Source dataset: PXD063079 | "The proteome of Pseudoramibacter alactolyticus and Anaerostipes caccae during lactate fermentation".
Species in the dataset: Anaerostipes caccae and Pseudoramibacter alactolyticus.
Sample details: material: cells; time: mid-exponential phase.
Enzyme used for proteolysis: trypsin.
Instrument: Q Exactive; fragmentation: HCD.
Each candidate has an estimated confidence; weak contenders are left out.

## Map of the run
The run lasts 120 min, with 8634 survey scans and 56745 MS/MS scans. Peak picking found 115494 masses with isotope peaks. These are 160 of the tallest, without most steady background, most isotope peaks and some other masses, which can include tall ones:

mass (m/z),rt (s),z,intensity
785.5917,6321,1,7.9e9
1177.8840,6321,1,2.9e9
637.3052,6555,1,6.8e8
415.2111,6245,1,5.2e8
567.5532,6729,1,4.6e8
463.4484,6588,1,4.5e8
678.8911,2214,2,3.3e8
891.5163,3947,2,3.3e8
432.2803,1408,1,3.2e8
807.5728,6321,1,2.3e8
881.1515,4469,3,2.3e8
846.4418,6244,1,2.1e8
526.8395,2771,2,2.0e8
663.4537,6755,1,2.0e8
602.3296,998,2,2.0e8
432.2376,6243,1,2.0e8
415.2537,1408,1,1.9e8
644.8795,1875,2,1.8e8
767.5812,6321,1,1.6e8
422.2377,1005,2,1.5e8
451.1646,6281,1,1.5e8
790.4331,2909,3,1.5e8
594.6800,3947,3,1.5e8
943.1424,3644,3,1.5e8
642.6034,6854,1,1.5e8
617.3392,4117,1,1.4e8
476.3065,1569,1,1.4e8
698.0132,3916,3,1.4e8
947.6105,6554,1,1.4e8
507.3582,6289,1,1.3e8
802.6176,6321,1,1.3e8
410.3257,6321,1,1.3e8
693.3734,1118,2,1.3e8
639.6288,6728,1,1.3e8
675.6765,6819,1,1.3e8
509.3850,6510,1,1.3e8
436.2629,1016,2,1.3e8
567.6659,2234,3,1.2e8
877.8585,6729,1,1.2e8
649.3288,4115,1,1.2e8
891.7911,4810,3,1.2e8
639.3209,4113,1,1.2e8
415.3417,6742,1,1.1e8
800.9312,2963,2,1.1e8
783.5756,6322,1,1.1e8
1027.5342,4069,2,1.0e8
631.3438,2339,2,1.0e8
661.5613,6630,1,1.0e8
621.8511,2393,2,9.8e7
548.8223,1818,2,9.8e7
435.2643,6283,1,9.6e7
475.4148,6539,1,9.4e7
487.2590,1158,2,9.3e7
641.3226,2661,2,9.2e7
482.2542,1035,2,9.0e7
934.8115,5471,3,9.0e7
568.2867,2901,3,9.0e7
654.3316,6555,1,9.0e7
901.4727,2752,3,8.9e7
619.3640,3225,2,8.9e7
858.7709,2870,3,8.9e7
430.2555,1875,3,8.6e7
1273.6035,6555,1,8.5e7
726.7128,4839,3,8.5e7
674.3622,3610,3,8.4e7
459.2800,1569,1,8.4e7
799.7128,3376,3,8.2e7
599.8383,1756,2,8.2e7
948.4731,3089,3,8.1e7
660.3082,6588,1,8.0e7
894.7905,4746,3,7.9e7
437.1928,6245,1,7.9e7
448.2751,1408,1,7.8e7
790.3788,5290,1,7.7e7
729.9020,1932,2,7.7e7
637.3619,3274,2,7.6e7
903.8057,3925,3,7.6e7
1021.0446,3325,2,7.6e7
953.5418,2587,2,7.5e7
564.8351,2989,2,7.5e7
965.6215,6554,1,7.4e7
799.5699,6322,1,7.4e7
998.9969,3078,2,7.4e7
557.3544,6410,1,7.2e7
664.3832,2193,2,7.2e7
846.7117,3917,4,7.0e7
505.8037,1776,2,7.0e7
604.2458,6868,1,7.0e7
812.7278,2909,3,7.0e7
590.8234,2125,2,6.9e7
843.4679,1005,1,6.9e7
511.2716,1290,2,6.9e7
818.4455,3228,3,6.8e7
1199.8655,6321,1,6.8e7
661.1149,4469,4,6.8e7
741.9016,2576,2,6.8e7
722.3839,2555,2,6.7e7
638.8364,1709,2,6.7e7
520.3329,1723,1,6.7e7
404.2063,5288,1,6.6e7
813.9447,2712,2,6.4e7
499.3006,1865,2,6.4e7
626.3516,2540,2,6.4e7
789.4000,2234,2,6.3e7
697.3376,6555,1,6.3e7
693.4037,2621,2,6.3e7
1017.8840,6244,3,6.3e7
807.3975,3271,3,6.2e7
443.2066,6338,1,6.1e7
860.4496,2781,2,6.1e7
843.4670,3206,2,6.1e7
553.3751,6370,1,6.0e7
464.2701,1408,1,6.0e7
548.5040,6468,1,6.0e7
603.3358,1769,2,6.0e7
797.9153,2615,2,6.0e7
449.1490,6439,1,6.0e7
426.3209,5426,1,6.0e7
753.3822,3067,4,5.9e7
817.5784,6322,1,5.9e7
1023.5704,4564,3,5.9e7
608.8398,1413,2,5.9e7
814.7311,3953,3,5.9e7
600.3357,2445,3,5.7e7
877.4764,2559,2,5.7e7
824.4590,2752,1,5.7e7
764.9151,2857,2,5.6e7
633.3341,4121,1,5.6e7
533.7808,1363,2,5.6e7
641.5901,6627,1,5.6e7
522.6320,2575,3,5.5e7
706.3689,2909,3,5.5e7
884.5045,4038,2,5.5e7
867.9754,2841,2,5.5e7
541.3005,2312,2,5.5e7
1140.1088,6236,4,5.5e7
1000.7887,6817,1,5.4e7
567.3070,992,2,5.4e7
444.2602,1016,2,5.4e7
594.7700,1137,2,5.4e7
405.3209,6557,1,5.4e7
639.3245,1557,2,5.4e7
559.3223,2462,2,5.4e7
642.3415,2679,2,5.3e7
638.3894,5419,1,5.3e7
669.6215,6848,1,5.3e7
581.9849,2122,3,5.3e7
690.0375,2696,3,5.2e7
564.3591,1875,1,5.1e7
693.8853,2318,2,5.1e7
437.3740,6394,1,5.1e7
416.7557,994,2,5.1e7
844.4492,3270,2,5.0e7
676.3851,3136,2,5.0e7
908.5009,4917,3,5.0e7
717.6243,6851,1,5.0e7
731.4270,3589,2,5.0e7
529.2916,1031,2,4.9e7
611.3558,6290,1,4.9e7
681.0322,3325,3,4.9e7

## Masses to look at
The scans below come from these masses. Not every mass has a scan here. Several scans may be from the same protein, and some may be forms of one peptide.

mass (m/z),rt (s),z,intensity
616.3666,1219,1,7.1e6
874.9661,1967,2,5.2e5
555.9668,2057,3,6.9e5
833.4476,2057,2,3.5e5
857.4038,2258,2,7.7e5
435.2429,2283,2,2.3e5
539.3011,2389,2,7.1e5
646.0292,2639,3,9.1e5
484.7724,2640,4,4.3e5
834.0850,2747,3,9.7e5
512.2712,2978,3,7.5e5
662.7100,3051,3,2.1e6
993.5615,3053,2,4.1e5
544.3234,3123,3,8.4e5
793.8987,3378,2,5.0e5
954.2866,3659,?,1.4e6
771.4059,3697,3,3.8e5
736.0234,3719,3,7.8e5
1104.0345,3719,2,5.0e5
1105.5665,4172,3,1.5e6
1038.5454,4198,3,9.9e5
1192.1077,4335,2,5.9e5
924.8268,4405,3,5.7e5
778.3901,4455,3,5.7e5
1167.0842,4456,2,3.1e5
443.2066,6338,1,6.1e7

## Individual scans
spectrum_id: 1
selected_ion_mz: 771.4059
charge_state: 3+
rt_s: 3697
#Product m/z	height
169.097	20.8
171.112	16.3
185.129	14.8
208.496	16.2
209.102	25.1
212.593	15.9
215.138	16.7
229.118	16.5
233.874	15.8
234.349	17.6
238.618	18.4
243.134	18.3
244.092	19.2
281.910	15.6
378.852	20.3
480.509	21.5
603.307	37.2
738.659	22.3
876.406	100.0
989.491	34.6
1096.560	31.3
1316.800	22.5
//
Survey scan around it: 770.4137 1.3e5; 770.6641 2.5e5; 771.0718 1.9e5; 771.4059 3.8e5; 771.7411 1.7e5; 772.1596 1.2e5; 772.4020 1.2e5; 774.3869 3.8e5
Identified fragments: 169.097 is int PA; 171.112 is int LG; 185.129 is int AL; 215.138 is a2; 229.118 is int ID; 243.134 is b2; 244.092 is int EN; 603.307 is y6; 876.406 is y9; 989.491 is y10; 1096.560 is b10
Leading candidate: IETPALENIDLLLGSEGGDNLK isolated at M+1
Posterior probability: 60%
Alternatives: other - 40%
Protein: Histidine--tRNA ligase (HMP0721_1328, E6MH43), if the peptide is right

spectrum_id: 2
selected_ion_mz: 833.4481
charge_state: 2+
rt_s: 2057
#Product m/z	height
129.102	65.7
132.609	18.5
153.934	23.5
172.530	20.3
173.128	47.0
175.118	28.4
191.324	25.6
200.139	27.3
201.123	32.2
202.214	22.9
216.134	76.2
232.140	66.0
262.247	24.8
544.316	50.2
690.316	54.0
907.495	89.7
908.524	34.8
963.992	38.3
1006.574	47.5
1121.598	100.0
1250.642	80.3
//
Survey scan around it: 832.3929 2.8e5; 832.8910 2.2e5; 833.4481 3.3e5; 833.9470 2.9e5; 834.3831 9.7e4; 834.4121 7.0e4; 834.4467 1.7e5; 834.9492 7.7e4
Identified fragments: 173.128 is a2; 175.118 is y1; 201.123 is b2; 216.134 is int SK; 544.316 is y5; 907.495 is y8; 1006.574 is y9; 1121.598 is y10; 1250.642 is y11
Leading candidate: SISKEDVTYVANLAR
Posterior probability: 99%
Protein: Aspartyl/glutamyl-tRNA(Asn/Gln) amidotransferase subunit C (gatC, E6MEU1)

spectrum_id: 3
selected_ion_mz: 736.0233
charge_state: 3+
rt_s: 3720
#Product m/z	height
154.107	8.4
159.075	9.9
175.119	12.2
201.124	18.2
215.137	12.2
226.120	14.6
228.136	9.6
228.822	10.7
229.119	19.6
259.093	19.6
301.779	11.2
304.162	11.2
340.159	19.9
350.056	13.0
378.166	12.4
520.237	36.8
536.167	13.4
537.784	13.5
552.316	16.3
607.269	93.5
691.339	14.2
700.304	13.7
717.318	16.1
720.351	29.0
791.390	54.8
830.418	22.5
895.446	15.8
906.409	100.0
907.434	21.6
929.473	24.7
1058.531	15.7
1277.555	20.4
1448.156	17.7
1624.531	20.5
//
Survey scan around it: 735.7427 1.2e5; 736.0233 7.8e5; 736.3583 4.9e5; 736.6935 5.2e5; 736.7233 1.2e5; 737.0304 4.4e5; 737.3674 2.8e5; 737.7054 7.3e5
Identified fragments: 175.119 is y1; 201.124 is int LS; 226.120 is int PQ; 228.136 is int NL; 229.119 is int VE; 259.093 is int EE; 304.162 is y2; 340.159 is int PQN; 378.166 is b3; 520.237 is y4; 552.316 is int PQNLV; 607.269 is y5; 717.318 is b6; 720.351 is y6; 791.390 is y7; 906.409 is y8; 929.473 is b8
Leading candidate: VYDPQNLVEEIDALSSEER
Posterior probability: 99%
Protein: HRDC domain protein (HMP0721_1023, E6MG90)

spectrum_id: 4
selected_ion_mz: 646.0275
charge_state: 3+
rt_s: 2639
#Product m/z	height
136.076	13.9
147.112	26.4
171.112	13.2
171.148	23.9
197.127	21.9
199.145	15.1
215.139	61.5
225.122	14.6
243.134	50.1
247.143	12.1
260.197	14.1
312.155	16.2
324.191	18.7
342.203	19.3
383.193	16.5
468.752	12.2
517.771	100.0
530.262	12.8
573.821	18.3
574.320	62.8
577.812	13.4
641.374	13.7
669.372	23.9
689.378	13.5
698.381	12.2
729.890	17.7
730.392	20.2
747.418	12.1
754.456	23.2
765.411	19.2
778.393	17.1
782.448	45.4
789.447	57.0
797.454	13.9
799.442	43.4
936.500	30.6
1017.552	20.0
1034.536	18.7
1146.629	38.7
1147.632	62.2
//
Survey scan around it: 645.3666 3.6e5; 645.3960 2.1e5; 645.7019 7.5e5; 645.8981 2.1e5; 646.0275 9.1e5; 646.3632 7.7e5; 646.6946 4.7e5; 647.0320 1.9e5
Identified fragments: 147.112 is y1; 197.127 is int PV; 260.197 is y2; 312.155 is int PVD; 383.193 is int PVDA; 517.771 is b9++; 530.262 is int PVDAF; 574.320 is b10++; 577.812 is y10++; 641.374 is a6; 669.372 is b6; 689.378 is y12-H2O++; 698.381 is y12++; 729.890 is b13++; 730.392 is b13++ isotope; 754.456 is a7; 765.411 is b14++; 782.448 is b7; 789.447 is y7; 1017.552 is y9; 1034.536 is b9; 1147.632 is b10
Leading candidate: IRDGVQLHDIPVDAFLK
Posterior probability: 99%
Protein: Threonine--tRNA ligase (thrS, E6MF03)

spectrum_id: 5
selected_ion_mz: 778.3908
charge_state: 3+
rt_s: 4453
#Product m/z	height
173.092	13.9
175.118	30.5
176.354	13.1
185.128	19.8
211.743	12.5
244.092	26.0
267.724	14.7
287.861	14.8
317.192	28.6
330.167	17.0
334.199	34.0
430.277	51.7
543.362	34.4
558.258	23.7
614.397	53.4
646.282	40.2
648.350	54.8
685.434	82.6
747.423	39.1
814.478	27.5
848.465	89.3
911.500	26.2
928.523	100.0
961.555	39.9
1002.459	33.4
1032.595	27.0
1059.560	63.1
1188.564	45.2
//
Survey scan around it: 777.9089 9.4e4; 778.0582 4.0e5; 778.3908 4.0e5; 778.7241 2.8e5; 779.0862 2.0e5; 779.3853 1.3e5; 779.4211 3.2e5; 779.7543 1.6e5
Identified fragments: 175.118 is y1; 185.128 is int AL; 244.092 is int EN; 317.192 is y3; 430.277 is y4; 543.362 is y5; 614.397 is y6; 685.434 is y7; 814.478 is y8; 911.500 is y9-NH3; 928.523 is y9; 1059.560 is y10
Leading candidate: GTPGFTGADLENLMNEAALLAAR isolated at M+1
Posterior probability: 80%
Alternatives: GTPGFTGADLEN[Deamidated]LMNEAALLAAR - 10%
The 1 Da shift has two readings: isotope or deamidation.
Protein: ATP-dependent zinc metalloprotease FtsH (ftsH, E6MGL6)

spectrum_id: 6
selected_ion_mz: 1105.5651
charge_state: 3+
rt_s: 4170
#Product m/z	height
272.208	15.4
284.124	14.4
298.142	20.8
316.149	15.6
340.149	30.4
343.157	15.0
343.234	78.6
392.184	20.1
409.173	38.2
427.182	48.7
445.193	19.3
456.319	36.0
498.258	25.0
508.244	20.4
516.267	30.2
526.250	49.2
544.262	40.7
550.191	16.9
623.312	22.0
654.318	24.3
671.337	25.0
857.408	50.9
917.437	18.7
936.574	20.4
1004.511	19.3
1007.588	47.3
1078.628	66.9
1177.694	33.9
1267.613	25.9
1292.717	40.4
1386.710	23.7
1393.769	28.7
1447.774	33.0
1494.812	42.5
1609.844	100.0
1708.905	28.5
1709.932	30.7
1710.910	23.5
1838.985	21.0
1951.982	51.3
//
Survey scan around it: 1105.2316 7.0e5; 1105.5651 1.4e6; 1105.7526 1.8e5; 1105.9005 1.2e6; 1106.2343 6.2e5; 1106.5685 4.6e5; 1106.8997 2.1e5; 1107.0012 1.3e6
Identified fragments: 298.142 is int LDS-H2O; 316.149 is int LDS; 340.149 is b3-H2O; 343.234 is y3; 392.184 is int LDY; 427.182 is b4-H2O; 445.193 is b4; 456.319 is y4; 516.267 is a5; 526.250 is b5-H2O; 544.262 is b5; 1007.588 is y9; 1078.628 is y10; 1177.694 is y11; 1292.717 is y12; 1393.769 is y13; 1494.812 is y14; 1609.844 is y15; 1708.905 is y16; 1951.982 is y18
Leading candidate: ELDSVLDYVNTLNEVDTTDVAATEHILPVK isolated at M+1
Posterior probability: 85%
Alternatives: other - 15%
Protein: Aspartyl/glutamyl-tRNA(Asn/Gln) amidotransferase subunit C (gatC, E6MEU1)

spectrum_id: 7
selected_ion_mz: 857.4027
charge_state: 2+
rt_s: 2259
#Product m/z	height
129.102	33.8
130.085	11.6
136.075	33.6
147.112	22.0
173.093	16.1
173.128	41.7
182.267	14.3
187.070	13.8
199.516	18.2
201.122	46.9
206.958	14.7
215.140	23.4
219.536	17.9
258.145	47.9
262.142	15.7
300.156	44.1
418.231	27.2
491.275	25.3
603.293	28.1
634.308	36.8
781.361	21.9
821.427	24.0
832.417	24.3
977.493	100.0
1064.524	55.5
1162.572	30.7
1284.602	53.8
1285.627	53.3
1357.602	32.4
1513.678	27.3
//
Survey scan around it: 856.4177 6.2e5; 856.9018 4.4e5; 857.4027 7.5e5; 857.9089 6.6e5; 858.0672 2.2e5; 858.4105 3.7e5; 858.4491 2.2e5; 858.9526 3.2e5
Identified fragments: 129.102 is y1-H2O; 130.085 is y1-NH3; 136.075 is immonium Y; 147.112 is y1; 187.070 is b2; 262.142 is y2; 300.156 is b3; 418.231 is y4; 634.308 is y6; 781.361 is y7; 977.493 is y9; 1064.524 is y10; 1284.602 is y12
Leading candidate: ADLEGYSPVFSEGVDK isolated at M+1
Posterior probability: 99%
Protein: HRDC domain protein (HMP0721_1023, E6MG90)

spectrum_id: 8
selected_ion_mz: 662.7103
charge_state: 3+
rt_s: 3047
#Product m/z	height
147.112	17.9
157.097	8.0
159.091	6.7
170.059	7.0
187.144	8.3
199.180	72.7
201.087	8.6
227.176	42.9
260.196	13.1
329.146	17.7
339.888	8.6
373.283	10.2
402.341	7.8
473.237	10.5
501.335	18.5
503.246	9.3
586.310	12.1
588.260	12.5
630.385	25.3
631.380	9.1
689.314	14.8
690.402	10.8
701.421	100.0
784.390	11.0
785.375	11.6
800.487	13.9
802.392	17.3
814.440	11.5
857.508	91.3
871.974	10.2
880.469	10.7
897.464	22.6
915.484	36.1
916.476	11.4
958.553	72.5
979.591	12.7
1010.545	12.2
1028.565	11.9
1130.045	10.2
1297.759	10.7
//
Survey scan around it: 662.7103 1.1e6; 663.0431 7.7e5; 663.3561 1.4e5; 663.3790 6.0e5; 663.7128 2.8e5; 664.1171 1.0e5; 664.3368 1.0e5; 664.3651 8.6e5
Identified fragments: 147.112 is y1; 157.097 is int GV; 187.144 is y3++; 199.180 is a2; 201.087 is int AE; 227.176 is b2; 260.196 is y2; 329.146 is int AEQ; 373.283 is y3; 473.237 is int TDKQ; 501.335 is y4; 630.385 is y5; 701.421 is y6; 800.487 is y7; 814.440 is b7; 857.508 is y8; 871.974 is y16-NH3++; 880.469 is y16++; 897.464 is b8-H2O; 915.484 is b8; 958.553 is y9; 1010.545 is b9-H2O; 1028.565 is b9
Leading candidate: ILTDKQDTLTGVAEQLLK
Posterior probability: 99%
Protein: ATP-dependent zinc metalloprotease FtsH (ftsH, E6MGL6)

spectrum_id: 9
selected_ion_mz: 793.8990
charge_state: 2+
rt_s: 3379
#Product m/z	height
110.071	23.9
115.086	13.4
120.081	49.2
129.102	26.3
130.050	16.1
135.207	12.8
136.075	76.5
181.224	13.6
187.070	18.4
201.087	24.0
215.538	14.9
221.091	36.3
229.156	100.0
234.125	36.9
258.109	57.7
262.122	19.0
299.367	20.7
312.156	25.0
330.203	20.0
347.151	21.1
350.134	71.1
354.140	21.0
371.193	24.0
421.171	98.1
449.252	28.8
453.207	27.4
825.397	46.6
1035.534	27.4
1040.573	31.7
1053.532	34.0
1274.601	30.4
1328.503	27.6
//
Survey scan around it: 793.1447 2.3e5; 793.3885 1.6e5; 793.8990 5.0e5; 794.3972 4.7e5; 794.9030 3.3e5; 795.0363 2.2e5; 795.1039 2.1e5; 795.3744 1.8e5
Identified fragments: 110.071 is immonium H; 136.075 is immonium Y; 187.070 is int GE; 201.087 is int EA; 221.091 is b2; 229.156 is y2; 258.109 is int GEA; 330.203 is y3; 350.134 is b3; 354.140 is int DHT; 371.193 is int GEAI; 421.171 is b4; 449.252 is y4-H2O; 453.207 is int VDHT; 1035.534 is y9-H2O; 1053.532 is y9
Leading candidate: YGEAILQMVDHTPI
Posterior probability: 90%
Protein: HRDC domain protein (HMP0721_1023, E6MG90)

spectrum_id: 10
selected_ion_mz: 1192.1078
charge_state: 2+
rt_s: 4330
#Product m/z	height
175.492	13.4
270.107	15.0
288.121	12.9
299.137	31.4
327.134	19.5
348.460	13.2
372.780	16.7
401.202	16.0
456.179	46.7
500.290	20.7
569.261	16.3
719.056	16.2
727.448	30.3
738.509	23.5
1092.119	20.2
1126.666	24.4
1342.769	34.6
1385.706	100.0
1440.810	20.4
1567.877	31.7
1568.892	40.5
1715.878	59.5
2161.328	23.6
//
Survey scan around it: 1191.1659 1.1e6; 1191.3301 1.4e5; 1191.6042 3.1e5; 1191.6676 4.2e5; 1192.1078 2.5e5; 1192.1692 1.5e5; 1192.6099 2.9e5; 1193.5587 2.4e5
Identified fragments: no assignments
Leading candidate: none found

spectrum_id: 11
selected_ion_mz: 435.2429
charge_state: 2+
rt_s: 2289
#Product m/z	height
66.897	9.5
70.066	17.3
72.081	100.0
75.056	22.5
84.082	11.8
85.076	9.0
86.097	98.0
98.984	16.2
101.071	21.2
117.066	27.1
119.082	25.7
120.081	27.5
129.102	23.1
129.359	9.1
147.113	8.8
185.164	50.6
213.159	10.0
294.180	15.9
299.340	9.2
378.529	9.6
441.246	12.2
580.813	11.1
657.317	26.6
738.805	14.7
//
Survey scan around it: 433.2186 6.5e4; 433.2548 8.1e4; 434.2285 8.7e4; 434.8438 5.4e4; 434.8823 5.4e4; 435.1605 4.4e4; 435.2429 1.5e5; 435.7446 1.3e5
Identified fragments: 72.081 is immonium V; 84.082 is immonium K-NH3; 86.097 is immonium L/I; 120.081 is immonium F; 129.102 is y1-H2O; 147.113 is y1; 185.164 is a2; 213.159 is b2; 294.180 is y2; 441.246 is y3; 657.317 is y5
Leading candidate: VLTDFFK
Posterior probability: 65%
Alternatives: other - 35%
Protein: Threonine synthase (thrC, E6MEE9), if the peptide is right

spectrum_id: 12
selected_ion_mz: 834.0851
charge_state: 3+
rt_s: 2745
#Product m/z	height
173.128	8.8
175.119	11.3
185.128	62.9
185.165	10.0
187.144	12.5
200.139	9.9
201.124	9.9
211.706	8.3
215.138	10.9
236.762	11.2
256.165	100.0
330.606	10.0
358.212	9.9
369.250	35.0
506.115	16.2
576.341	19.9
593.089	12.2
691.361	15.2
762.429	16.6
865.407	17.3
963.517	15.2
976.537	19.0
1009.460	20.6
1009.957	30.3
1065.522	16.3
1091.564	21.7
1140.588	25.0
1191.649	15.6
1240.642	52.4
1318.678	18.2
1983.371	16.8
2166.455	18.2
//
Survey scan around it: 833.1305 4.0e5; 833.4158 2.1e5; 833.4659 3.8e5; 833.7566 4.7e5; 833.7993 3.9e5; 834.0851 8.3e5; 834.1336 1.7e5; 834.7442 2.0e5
Identified fragments: no assignments
Leading candidate: no confident match

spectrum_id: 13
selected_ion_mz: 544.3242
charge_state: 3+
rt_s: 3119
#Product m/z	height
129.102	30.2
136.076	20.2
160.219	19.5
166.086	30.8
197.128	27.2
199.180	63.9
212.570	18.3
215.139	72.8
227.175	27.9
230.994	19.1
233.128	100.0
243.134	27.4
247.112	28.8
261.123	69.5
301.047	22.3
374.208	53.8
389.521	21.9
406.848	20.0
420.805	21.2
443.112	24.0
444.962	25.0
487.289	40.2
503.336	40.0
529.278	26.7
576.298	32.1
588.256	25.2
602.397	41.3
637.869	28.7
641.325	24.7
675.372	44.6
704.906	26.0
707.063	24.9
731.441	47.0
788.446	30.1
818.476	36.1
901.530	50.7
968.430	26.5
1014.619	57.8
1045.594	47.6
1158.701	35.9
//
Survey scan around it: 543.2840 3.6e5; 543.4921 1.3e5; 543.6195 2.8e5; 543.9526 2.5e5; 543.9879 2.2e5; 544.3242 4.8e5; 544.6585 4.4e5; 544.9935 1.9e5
Identified fragments: 129.102 is y1-H2O; 136.076 is immonium Y; 215.139 is a2; 243.134 is b2; 374.208 is int LPY; 487.289 is int LLPY; 576.298 is y5; 637.869 is y11++; 675.372 is y6; 788.446 is y7; 901.530 is y8; 1014.619 is y9
Leading candidate: ELLPYILIVGDKEK isolated at M+1
Posterior probability: 99%
Protein: Threonine--tRNA ligase (thrS, E6MF03)

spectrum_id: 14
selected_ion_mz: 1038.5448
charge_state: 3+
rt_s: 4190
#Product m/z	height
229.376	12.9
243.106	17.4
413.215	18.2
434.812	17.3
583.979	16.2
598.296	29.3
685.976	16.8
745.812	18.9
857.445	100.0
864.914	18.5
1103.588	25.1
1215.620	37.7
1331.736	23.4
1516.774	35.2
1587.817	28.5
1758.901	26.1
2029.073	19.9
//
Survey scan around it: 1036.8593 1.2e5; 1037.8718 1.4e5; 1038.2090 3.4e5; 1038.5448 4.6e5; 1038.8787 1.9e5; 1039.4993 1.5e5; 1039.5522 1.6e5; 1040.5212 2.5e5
Identified fragments: 243.106 is b3; 413.215 is y3; 598.296 is b6; 857.445 is y7; 1103.588 is y9; 1516.774 is y14; 1587.817 is y15
Leading candidate: GGQQNISASQAIISGLAADGGLFVPSFIHEK isolated at M+1
Posterior probability: 60%
Alternatives: other - 40%
Protein: Threonine synthase (thrC, E6MEE9), if the peptide is right

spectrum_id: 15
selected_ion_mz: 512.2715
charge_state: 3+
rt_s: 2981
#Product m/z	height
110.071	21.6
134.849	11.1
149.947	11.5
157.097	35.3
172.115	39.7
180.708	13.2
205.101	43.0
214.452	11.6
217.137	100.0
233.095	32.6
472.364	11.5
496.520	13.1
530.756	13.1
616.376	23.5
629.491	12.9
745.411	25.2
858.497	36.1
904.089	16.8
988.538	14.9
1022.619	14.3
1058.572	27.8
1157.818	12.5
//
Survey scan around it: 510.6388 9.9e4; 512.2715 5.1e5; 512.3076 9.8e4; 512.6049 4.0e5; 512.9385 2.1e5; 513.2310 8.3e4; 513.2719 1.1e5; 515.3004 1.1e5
Identified fragments: 217.137 is a2; 616.376 is y5; 745.411 is y6; 858.497 is y7; 1058.572 is y9
Leading candidate: MITMAELEEAIKR
Posterior probability: 90%
Protein: ATP-dependent zinc metalloprotease FtsH (ftsH, E6MGL6)

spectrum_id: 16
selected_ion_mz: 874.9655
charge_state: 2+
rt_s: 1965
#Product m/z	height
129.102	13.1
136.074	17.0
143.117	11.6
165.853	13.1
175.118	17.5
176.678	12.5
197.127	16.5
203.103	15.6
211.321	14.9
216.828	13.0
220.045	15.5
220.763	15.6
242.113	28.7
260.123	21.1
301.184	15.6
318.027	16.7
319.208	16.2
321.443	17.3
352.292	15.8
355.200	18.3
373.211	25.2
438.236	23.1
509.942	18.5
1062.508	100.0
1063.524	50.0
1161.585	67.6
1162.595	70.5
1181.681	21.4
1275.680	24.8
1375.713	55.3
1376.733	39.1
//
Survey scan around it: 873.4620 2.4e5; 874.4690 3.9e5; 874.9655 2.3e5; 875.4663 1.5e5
Identified fragments: 175.118 is y1; 203.103 is b2; 242.113 is b3-H2O; 260.123 is b3; 355.200 is b4-H2O; 373.211 is b4; 1062.508 is y11; 1161.585 is y12; 1162.595 is y12 isotope; 1375.713 is y14
Leading candidate: TTGITIVSNSETAGLGAR isolated at M+1
Posterior probability: 90%
Protein: Ion-translocating oxidoreductase complex subunit G (rnfG, E6MFT0)

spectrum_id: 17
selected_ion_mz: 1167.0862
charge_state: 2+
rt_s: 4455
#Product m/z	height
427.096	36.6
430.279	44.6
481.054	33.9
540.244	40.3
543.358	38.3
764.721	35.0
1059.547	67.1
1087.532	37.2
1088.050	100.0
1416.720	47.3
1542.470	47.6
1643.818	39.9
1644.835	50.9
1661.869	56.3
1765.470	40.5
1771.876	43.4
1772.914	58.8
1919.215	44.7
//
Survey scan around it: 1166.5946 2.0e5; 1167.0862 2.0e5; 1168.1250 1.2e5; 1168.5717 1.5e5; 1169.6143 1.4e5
Identified fragments: 543.358 is y5; 1059.547 is y10; 1087.532 is y21++; 1643.818 is y15; 1644.835 is y15 isotope; 1771.876 is y17
Leading candidate: GTPGFTGADLENLMNEAALLAAR isolated at M+1
Posterior probability: 90%
Protein: ATP-dependent zinc metalloprotease FtsH (ftsH, E6MGL6)

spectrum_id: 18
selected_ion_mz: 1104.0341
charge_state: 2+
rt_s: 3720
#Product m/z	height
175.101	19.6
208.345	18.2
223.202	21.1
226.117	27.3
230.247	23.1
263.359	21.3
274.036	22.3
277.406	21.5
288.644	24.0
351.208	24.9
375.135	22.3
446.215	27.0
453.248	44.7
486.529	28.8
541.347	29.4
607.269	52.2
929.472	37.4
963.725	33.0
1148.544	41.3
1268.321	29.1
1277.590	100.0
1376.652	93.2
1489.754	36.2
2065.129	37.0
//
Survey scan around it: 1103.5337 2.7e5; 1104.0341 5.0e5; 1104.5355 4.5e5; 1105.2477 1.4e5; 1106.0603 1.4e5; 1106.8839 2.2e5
Identified fragments: 226.117 is int PQ; 453.248 is int PQNL; 607.269 is y5; 929.472 is b8; 1148.544 is y10; 1277.590 is y11; 1376.652 is y12; 1489.754 is y13
Leading candidate: VYDPQNLVEEIDALSSEER isolated at M+1
Posterior probability: 90%
Protein: HRDC domain protein (HMP0721_1023, E6MG90)

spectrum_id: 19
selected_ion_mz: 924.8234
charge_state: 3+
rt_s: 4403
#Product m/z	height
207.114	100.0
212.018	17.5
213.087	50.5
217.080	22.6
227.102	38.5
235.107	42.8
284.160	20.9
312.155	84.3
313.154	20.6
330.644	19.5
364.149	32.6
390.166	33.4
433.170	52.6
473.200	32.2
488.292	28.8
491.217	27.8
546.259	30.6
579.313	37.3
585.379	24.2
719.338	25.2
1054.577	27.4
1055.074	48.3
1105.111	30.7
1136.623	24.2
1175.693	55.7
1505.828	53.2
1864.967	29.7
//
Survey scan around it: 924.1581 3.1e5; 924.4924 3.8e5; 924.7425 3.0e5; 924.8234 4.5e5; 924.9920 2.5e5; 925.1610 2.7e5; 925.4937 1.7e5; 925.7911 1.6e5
Identified fragments: 207.114 is a2; 235.107 is b2; 364.149 is b3; 433.170 is b4-H2O; 488.292 is y8++; 491.217 is int PEYT; 546.259 is b5-H2O; 585.379 is y5; 1054.577 is y18++; 1055.074 is y18++ isotope; 1175.693 is y10
Leading candidate: SFESIVPEYTIDTILSNYIVKNPK isolated at M+2
Posterior probability: 85%
Alternatives: other - 15%
Protein: ATP-dependent zinc metalloprotease FtsH (ftsH, E6MGL6)

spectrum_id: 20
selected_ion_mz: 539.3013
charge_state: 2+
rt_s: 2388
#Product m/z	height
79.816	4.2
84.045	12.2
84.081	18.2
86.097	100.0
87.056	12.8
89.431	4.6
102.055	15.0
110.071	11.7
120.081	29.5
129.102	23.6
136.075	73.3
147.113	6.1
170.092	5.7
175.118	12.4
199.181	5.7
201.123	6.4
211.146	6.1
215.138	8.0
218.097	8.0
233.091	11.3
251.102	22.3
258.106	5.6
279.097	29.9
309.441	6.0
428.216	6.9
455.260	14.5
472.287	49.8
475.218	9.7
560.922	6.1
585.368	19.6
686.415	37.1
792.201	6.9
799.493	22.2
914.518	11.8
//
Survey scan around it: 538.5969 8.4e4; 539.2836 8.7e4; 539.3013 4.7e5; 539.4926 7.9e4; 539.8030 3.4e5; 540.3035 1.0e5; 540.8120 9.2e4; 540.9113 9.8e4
Identified fragments: 86.097 is immonium L/I; 136.075 is immonium Y; 175.118 is y1; 201.123 is int LS; 215.138 is int LT; 251.102 is a2; 279.097 is b2; 455.260 is y4-NH3; 472.287 is y4; 475.218 is b4-H2O; 585.368 is y5; 686.415 is y6; 799.493 is y7; 914.518 is y8
Leading candidate: YDLTLPLSR
Posterior probability: 99%
Protein: Histidine--tRNA ligase (HMP0721_1328, E6MH43)

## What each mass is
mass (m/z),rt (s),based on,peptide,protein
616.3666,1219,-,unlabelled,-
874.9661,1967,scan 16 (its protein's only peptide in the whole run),TTGITIVSNSETAGLGAR isolated at M+1,rnfG (rests on one peptide)
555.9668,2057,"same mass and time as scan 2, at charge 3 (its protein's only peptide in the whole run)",SISKEDVTYVANLAR,gatC (rests on one peptide)
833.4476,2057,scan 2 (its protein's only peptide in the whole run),SISKEDVTYVANLAR,gatC (rests on one peptide)
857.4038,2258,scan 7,ADLEGYSPVFSEGVDK isolated at M+1,HRDC domain protein (E6MG90)
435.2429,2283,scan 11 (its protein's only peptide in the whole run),VLTDFFK (uncertain),"thrC, if the peptide is right (rests on one peptide)"
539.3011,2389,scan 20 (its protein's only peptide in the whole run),YDLTLPLSR,Histidine--tRNA ligase (E6MH43) (rests on one peptide)
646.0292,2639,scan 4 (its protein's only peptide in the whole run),IRDGVQLHDIPVDAFLK,thrS (rests on one peptide)
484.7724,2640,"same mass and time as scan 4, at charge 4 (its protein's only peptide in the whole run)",IRDGVQLHDIPVDAFLK,thrS (rests on one peptide)
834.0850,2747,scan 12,unlabelled,-
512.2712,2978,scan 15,MITMAELEEAIKR,ftsH
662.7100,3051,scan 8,ILTDKQDTLTGVAEQLLK,ftsH
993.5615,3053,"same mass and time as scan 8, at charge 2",ILTDKQDTLTGVAEQLLK,ftsH
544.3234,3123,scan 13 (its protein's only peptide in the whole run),ELLPYILIVGDKEK isolated at M+1,thrS (rests on one peptide)
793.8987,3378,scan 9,YGEAILQMVDHTPI,HRDC domain protein (E6MG90)
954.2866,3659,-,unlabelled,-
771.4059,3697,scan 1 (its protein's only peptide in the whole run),IETPALENIDLLLGSEGGDNLK isolated at M+1 (uncertain),"Histidine--tRNA ligase (E6MH43), if the peptide is right (rests on one peptide)"
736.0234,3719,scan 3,VYDPQNLVEEIDALSSEER,HRDC domain protein (E6MG90)
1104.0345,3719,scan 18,VYDPQNLVEEIDALSSEER isolated at M+1,HRDC domain protein (E6MG90)
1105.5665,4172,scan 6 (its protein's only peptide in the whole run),ELDSVLDYVNTLNEVDTTDVAATEHILPVK isolated at M+1,gatC (rests on one peptide)
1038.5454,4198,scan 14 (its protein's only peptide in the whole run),GGQQNISASQAIISGLAADGGLFVPSFIHEK isolated at M+1 (uncertain),"thrC, if the peptide is right (rests on one peptide)"
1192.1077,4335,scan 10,unlabelled,-
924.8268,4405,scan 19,SFESIVPEYTIDTILSNYIVKNPK isolated at M+2,ftsH
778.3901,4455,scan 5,GTPGFTGADLENLMNEAALLAAR isolated at M+1 (uncertain),ftsH
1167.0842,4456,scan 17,GTPGFTGADLENLMNEAALLAAR isolated at M+1,ftsH
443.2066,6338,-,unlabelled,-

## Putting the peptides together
- Scans 2 and 6: 2 peptides of Aspartyl/glutamyl-tRNA(Asn/Gln) amidotransferase subunit C (gatC, E6MEU1). These scans cover residues 2-16 and 30-59 of its 95 residues.
- Scans 3, 7, 9 and 18: 3 peptides of HRDC domain protein (HMP0721_1023, E6MG90). These scans cover residues 202-217, 266-284 and 354-367 of its 367 residues.
- Scans 4 and 13: 2 peptides of Threonine--tRNA ligase (thrS, E6MF03). These scans cover residues 588-601 and 610-626 of its 644 residues.
- Scans 5, 8, 15, 17 and 19: 4 peptides of ATP-dependent zinc metalloprotease FtsH (ftsH, E6MGL6). These scans cover residues 68-91, 354-376, 381-393 and 564-581 of its 678 residues.